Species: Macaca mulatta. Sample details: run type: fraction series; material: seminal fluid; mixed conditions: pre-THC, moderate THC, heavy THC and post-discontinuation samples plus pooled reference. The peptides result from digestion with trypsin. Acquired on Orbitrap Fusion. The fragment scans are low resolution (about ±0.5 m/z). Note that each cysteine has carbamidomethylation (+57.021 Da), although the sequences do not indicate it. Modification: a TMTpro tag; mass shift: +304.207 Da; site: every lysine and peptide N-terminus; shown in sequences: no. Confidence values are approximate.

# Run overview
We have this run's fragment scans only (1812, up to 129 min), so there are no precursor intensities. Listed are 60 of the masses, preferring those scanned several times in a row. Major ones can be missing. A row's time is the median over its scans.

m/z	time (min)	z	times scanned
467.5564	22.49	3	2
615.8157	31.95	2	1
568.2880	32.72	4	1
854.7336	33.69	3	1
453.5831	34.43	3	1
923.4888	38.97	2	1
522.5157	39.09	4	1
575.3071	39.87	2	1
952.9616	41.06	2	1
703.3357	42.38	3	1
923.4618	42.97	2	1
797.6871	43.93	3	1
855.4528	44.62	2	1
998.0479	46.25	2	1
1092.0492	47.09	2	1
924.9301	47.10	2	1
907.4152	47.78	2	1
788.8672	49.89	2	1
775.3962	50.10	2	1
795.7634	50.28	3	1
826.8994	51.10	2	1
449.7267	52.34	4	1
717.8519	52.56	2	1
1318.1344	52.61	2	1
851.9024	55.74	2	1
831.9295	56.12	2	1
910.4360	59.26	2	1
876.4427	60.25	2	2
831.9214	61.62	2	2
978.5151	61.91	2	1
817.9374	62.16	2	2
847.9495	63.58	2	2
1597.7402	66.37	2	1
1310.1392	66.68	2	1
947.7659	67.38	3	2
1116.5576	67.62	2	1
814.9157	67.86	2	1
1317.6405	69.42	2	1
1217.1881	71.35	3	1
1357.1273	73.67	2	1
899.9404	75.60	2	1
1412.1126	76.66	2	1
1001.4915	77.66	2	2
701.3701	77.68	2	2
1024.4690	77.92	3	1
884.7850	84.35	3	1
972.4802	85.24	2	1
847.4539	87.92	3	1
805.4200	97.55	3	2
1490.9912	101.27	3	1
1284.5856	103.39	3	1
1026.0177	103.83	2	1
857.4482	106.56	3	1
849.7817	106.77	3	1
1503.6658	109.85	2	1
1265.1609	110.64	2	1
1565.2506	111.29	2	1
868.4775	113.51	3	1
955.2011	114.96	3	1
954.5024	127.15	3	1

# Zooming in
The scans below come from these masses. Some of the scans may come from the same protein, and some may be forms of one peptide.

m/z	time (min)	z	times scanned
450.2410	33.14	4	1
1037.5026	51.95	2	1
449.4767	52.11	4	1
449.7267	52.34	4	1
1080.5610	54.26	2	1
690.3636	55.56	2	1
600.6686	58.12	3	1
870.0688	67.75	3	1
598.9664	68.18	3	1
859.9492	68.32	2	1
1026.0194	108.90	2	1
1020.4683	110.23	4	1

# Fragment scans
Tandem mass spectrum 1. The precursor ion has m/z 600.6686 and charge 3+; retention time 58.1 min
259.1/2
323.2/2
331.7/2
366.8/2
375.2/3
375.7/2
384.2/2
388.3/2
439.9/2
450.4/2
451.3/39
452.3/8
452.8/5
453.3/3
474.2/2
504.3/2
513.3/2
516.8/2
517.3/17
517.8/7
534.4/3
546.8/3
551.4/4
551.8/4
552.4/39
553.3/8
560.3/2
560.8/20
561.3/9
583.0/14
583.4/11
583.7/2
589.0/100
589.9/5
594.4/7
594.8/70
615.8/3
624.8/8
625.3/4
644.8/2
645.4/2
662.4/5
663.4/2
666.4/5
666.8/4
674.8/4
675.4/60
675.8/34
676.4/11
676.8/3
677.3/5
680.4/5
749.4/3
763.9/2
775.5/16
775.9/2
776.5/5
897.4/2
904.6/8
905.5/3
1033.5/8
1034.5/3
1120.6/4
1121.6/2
Best match: EELVEESQTK (99%)
From: Pseudouridine-5'-phosphatase (PUDP, A0A1D5R5A1)
Labelled peaks: y1 at 451.3, y2 at 552.4, y3 at 680.4, y4²⁺ at 384.2, b4 at 775.5, b5 at 904.6, b5²⁺ at 452.8, b6 at 1033.5, b6²⁺ at 517.3, b7 at 1120.6, b7²⁺ at 560.8, b8²⁺ at 624.8, b9²⁺ at 675.4, y2-H2O at 534.4, y3-H2O at 662.4, y4-H2O at 749.4, b7-H2O²⁺ at 551.8, b8-H2O²⁺ at 615.8, b9-H2O²⁺ at 666.4, precursor-H2O³⁺ at 594.8, y1+i at 452.3, y2+i at 553.3, y3-H2O+i at 663.4, b5+i at 905.5, b6+i at 1034.5, b7+i at 1121.6

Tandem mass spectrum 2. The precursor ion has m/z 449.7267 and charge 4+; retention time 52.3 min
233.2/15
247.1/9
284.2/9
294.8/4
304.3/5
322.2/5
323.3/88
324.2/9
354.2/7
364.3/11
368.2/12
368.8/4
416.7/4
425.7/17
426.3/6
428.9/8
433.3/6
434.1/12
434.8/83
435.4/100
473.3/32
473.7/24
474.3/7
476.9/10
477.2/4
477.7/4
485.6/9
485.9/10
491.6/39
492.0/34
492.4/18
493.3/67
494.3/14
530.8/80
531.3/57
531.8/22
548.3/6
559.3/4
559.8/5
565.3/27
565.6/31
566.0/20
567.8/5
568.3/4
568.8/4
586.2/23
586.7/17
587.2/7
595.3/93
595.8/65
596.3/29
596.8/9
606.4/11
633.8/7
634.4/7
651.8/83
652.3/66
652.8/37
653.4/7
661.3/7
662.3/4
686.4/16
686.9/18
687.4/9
Best match: TSLEDFHLDEER via the M+1 peak (98%)
From: Serpin family F member 1 (SERPINF1, F6ZGR2)
Labelled peaks: y2 at 304.3, y3 at 433.3, y4 at 548.3, y5 at 661.3, y7²⁺ at 473.3, y8²⁺ at 530.8, y9²⁺ at 595.3, y10²⁺ at 651.8, b2 at 493.3, b3 at 606.4, b7²⁺ at 567.8, b2+i at 494.3, y5+i at 662.3

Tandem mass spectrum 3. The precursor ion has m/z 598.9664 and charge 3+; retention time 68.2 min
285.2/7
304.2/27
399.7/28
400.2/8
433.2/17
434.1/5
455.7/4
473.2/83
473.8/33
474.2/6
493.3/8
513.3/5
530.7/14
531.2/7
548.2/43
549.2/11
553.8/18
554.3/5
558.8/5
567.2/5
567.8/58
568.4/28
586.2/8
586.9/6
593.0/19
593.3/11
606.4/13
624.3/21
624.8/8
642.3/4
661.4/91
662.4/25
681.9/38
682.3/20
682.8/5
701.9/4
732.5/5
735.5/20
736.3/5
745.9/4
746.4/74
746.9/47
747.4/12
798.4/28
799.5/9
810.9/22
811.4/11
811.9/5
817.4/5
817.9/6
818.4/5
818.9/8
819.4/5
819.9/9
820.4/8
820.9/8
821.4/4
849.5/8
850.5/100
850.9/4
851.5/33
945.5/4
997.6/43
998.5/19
Best match: TSLEDFHLDEER (99%)
From: Serpin family F member 1 (SERPINF1, F6ZGR2)
Labelled peaks: y2 at 304.2, y3 at 433.2, y4 at 548.2, y5 at 661.4, y6 at 798.4, y6²⁺ at 399.7, y7 at 945.5, y7²⁺ at 473.2, y8²⁺ at 530.7, b2 at 493.3, b3 at 606.4, b4 at 735.5, b5 at 850.5, b6 at 997.6, b7²⁺ at 567.8, b8²⁺ at 624.3, b9²⁺ at 681.9, b10²⁺ at 746.4, b11²⁺ at 810.9, b7-H2O²⁺ at 558.8, precursor-H2O³⁺ at 593.0, y3+i at 434.1, y4+i at 549.2, y5+i at 662.4, b4+i at 736.3, y6+i at 799.5, b6+i at 998.5

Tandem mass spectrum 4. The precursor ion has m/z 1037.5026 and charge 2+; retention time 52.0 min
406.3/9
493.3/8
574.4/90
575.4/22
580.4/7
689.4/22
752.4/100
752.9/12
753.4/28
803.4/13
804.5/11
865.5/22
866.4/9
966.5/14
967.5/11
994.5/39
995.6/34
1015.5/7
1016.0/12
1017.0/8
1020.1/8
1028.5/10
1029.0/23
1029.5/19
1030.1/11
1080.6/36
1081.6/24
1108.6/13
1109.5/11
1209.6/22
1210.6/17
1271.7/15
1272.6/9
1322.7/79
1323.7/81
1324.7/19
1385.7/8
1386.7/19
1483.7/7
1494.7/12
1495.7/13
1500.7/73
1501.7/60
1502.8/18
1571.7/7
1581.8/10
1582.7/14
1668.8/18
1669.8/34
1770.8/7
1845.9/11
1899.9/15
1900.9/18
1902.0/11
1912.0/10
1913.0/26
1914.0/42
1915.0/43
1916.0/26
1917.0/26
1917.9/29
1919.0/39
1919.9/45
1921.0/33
Best match: TSSGDIENYNDATQVR (99%)
From: Alpha-amylase (AMY2B, H9EX43)
Labelled peaks: y5 at 574.4, y6 at 689.4, y7 at 803.4, y8 at 966.5, y9 at 1080.6, y10 at 1209.6, y11 at 1322.7, y13 at 1494.7, y14 at 1581.8, y15 at 1668.8, b1 at 406.3, b2 at 493.3, b3 at 580.4, b5 at 752.4, b6 at 865.5, b7 at 994.5, b8 at 1108.6, b9 at 1271.7, b10 at 1385.7, b11 at 1500.7, b12 at 1571.7, b15 at 1899.9, b11-NH3 at 1483.7, precursor-H2O²⁺ at 1028.5, y5+i at 575.4, b6+i at 866.4, y8+i at 967.5, y9+i at 1081.6, b8+i at 1109.5, y10+i at 1210.6, b9+i at 1272.6, y11+i at 1323.7, y13+i at 1495.7, b11+i at 1501.7, b15+i at 1900.9

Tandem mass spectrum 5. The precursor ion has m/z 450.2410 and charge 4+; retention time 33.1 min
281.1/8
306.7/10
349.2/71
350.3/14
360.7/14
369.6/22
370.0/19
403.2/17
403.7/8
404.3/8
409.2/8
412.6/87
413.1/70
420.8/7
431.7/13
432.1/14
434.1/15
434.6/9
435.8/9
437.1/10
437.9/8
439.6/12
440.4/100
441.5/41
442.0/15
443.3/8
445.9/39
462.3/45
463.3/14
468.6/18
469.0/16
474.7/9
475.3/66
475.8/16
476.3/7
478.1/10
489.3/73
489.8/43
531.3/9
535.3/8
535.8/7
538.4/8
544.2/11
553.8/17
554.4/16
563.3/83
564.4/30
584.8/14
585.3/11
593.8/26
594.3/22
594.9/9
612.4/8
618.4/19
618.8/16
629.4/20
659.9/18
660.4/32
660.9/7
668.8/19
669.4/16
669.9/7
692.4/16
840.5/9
Best match: VAHVEHEETLSSR (99%)
From: Glypican-3 (GPC3, A0A1D5QAU1)
Labelled peaks: y3 at 349.2, y4 at 462.3, y5 at 563.3, y6 at 692.4, y9²⁺ at 544.2, y10²⁺ at 593.8, b2 at 475.3, b3 at 612.4, b3²⁺ at 306.7, b5 at 840.5, b5²⁺ at 420.8, b6²⁺ at 489.3, b7²⁺ at 553.8, b8²⁺ at 618.4, b8³⁺ at 412.6, b9²⁺ at 668.8, y9-H2O²⁺ at 535.3, precursor-H2O⁴⁺ at 445.9, y3+i at 350.3, y4+i at 463.3, y5+i at 564.4

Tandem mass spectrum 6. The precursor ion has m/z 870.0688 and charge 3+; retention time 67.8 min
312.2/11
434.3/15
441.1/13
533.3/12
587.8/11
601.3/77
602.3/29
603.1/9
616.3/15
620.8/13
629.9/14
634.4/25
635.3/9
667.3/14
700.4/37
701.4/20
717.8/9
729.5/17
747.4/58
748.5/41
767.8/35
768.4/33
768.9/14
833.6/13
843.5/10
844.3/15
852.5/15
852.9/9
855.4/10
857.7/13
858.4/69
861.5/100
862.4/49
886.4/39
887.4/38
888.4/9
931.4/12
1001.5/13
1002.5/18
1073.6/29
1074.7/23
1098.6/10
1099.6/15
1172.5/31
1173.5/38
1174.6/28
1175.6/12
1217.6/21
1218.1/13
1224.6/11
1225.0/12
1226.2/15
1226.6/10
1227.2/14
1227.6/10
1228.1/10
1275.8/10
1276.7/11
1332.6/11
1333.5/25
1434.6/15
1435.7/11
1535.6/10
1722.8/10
Best match: EVTINPDTTCGN(+0.98)DWVCEHR (85%)
From: Alpha-amylase (AMY2B, H9EX43)
Labelled peaks: y2 at 312.2, y3 at 441.1, y4 at 601.3, y5 at 700.4, y6 at 886.4, y7 at 1001.5, y9 at 1173.5, y10 at 1333.5, y10²⁺ at 667.3, y11 at 1434.6, y11²⁺ at 717.8, y12 at 1535.6, y12²⁺ at 768.4, y15²⁺ at 931.4, b1 at 434.3, b2 at 533.3, b3 at 634.4, b4 at 747.4, b5 at 861.5, b7 at 1073.6, b9 at 1275.8, b13 at 1722.8, b18²⁺ at 1217.6, y8-H2O at 1098.6, b3-H2O at 616.3, b4-H2O at 729.5, b5-H2O at 843.5, b13-H2O²⁺ at 852.9, y4+i at 602.3, b3+i at 635.3, y5+i at 701.4, b5+i at 862.4, b7+i at 1074.7

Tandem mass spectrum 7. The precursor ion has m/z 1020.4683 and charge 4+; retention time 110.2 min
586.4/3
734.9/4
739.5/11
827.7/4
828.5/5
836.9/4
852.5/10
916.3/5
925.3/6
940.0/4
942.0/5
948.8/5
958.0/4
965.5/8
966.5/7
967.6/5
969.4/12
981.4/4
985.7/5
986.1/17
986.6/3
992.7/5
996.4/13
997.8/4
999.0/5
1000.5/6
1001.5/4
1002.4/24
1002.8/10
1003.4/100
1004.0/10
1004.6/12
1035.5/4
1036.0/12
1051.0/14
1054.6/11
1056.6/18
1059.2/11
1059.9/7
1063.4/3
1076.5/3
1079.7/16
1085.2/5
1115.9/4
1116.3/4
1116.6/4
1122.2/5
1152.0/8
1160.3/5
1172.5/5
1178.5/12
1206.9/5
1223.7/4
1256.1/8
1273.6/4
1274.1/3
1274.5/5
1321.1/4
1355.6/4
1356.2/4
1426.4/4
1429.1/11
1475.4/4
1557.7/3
Best match: AEAYLIEEM(+15.99)YDEAIQDYETAQEHNENDQQIR (90%)
From: DnaJ homolog subfamily C member 3 (DNAJC3, A0A1D5Q2M0)
Labelled peaks: y17²⁺ at 1059.2, y18²⁺ at 1116.3, y21²⁺ at 1273.6, y25²⁺ at 1557.7, b4 at 739.5, b5 at 852.5, b6 at 965.5, b8 at 1223.7

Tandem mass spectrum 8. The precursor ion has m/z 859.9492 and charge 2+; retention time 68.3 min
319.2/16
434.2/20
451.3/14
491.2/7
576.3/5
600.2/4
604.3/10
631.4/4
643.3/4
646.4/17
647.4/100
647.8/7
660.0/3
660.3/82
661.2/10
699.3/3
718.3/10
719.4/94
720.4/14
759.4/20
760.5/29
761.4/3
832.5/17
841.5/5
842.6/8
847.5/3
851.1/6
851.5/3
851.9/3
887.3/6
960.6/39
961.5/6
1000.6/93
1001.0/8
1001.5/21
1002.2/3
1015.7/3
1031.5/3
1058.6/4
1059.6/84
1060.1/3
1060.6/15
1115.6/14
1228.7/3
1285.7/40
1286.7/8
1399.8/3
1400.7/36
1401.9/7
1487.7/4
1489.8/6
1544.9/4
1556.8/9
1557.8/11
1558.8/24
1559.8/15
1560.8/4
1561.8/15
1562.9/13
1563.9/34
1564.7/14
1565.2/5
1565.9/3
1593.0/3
Best match: EGLDLQVPEDSGR (99%)
From: Beta-catenin-interacting protein 1 (CLSTN1, F7HLC1)
Labelled peaks: y3 at 319.2, y6 at 660.3, y7 at 759.4, y8 at 887.3, y9 at 1000.6, y10 at 1115.6, y11 at 1228.7, y12 at 1285.7, b2 at 491.2, b3 at 604.3, b4 at 719.4, b5 at 832.5, b6 at 960.6, b7 at 1059.6, b10 at 1400.7, b11 at 1487.7, b12 at 1544.9, a3 at 576.3, y4 or b1 at 434.2, precursor-H2O²⁺ at 851.1, y6+i at 661.2, b4+i at 720.4, b6+i at 961.5, y12+i at 1286.7, b10+i at 1401.9

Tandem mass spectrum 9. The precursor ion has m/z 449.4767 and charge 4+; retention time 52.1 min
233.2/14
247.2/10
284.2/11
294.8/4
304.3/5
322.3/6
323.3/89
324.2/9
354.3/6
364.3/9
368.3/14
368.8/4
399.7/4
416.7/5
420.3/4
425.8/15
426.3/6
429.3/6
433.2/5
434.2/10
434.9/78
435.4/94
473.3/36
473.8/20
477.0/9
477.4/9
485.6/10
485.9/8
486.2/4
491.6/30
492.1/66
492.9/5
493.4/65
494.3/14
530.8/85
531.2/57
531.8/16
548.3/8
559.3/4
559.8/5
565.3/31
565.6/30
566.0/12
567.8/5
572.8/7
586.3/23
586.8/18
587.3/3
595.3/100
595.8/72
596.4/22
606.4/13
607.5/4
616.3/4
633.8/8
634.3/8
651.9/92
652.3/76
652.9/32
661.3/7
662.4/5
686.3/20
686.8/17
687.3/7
The same neutral mass as scan 3, at another charge, but 16 min earlier. The peaks in common include scan 3's b3, b7²⁺, y3, y4, y5, y6²⁺, y7²⁺ and y8²⁺.
Best match: TSLEDFHLDEER (99%)
From: Serpin family F member 1 (SERPINF1, F6ZGR2)
Labelled peaks: y3 at 433.2, y4 at 548.3, y5 at 661.3, y6²⁺ at 399.7, y7²⁺ at 473.3, y8²⁺ at 530.8, y9²⁺ at 595.3, y10²⁺ at 651.9, y10³⁺ at 434.9, b2 at 493.4, b3 at 606.4, b7²⁺ at 567.8, b2+i at 494.3, b3+i at 607.5

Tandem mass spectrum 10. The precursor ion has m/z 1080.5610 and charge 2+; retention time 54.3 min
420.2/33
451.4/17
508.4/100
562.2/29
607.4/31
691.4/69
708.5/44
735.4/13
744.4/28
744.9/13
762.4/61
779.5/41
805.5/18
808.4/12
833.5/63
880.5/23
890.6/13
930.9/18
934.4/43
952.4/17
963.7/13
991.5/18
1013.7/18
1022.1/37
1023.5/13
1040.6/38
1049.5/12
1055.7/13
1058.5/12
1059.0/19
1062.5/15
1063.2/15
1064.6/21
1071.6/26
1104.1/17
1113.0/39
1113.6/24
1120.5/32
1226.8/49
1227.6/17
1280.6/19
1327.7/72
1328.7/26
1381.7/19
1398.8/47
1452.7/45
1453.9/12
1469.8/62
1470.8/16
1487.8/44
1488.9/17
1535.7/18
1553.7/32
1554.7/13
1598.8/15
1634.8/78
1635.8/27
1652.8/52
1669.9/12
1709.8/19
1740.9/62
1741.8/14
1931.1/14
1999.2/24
Best match: DAAEAATGECTATVGK (99%)
From: Cystatin kininogen-type domain-containing protein (KNG1, G7MK69)
Labelled peaks: y1 at 451.4, y2 at 508.4, y3 at 607.4, y4 at 708.5, y5 at 779.5, y6 at 880.5, y7 at 1040.6, y9 at 1226.8, y10 at 1327.7, y11 at 1398.8, y12 at 1469.8, y12²⁺ at 735.4, y13 at 1598.8, y14 at 1669.9, y15 at 1740.9, b1 at 420.2, b3 at 562.2, b4 at 691.4, b5 at 762.4, b6 at 833.5, b7 at 934.4, b8 at 991.5, b9 at 1120.5, b10 at 1280.6, b12 at 1452.7, b13 at 1553.7, b14 at 1652.8, b15 at 1709.8, y7-NH3 at 1023.5, b5-H2O at 744.4, b13-H2O at 1535.7, b14-H2O at 1634.8, a6 at 805.5, b11 or y11-NH3 at 1381.7, precursor-H2O²⁺ at 1071.6, y9+i at 1227.6, y10+i at 1328.7, b12+i at 1453.9, y12+i at 1470.8, b13+i at 1554.7, b14-H2O+i at 1635.8, y15+i at 1741.8

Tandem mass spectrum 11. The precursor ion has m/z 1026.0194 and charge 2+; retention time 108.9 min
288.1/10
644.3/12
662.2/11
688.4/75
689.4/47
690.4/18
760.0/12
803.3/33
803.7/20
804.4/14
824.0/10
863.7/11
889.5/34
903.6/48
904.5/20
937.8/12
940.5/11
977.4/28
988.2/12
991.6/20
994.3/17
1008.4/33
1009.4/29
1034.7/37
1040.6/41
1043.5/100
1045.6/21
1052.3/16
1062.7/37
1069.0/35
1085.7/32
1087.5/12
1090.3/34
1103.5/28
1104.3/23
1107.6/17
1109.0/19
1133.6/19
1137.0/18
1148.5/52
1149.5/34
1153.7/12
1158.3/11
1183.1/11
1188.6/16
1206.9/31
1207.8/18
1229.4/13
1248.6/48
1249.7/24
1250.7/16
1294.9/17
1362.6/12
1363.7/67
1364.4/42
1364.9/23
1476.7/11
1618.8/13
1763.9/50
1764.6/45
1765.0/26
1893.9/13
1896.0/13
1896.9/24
Best match: EAALVDMVN(+0.98)DGVEDLR (85%)
From: Glutathione S-transferase P (GSTP1, Q28514)
Labelled peaks: y6 at 688.4, y7 at 803.3, y10 at 1148.5, y12 at 1362.6, b6 at 903.6, b7 at 1034.7, b8 at 1133.6, b9 at 1248.6, b10 at 1363.7, b14 at 1763.9, b6+i at 904.5, y10+i at 1149.5, b9+i at 1249.7

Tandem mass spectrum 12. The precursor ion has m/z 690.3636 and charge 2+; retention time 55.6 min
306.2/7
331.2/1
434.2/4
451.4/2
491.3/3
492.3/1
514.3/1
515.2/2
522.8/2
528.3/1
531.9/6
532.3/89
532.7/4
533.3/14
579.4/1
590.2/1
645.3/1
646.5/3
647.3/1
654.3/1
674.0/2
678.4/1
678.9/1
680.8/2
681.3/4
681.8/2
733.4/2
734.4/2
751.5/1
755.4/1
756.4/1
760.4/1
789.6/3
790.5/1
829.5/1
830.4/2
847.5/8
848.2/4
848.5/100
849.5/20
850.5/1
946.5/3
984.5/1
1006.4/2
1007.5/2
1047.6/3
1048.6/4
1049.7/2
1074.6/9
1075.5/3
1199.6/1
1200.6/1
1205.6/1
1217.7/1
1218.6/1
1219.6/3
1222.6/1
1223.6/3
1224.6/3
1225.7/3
Best match: EVLSDPEMR (99%)
From: DnaJ homolog subfamily C member 3 (DNAJC3, A0A1D5Q2M0)
Labelled peaks: y2 at 306.2, y4 at 532.3, y7 at 847.5, y8 at 946.5, b1 at 434.2, b3 at 646.5, b5 at 848.5, b7 at 1074.6, precursor-H2O²⁺ at 681.3, b5+i at 849.5, b7+i at 1075.5

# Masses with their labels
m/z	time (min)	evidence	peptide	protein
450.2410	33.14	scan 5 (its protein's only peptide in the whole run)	VAHVEHEETLSSR	GPC3 (rests on one peptide)
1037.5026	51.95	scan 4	TSSGDIENYNDATQVR	AMY2B
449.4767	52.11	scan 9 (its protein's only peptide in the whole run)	TSLEDFHLDEER	SERPINF1 (rests on one peptide)
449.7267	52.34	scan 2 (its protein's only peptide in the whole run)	TSLEDFHLDEER via the M+1 peak	SERPINF1 (rests on one peptide)
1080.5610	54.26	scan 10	DAAEAATGECTATVGK	KNG1
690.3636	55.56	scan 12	EVLSDPEMR	DNAJC3
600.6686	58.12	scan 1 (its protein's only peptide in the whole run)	EELVEESQTK	PUDP (rests on one peptide)
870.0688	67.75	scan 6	EVTINPDTTCGN(+0.98)DWVCEHR	AMY2B
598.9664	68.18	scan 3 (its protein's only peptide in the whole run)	TSLEDFHLDEER	SERPINF1 (rests on one peptide)
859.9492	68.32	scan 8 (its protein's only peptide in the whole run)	EGLDLQVPEDSGR	CLSTN1 (rests on one peptide)
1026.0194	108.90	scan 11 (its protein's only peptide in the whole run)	EAALVDMVN(+0.98)DGVEDLR	GSTP1 (rests on one peptide)
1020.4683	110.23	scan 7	AEAYLIEEM(+15.99)YDEAIQDYETAQEHNENDQQIR	DNAJC3

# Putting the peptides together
- Scans 4 and 6: 2 peptides of Alpha-amylase (AMY2B, H9EX43). These scans cover residues 158-173 and 384-402 of its 511 residues.
- Scans 7 and 12: 2 peptides of DnaJ homolog subfamily C member 3 (DNAJC3, A0A1D5Q2M0). These scans cover residues 347-377 and 447-455 of its 504 residues.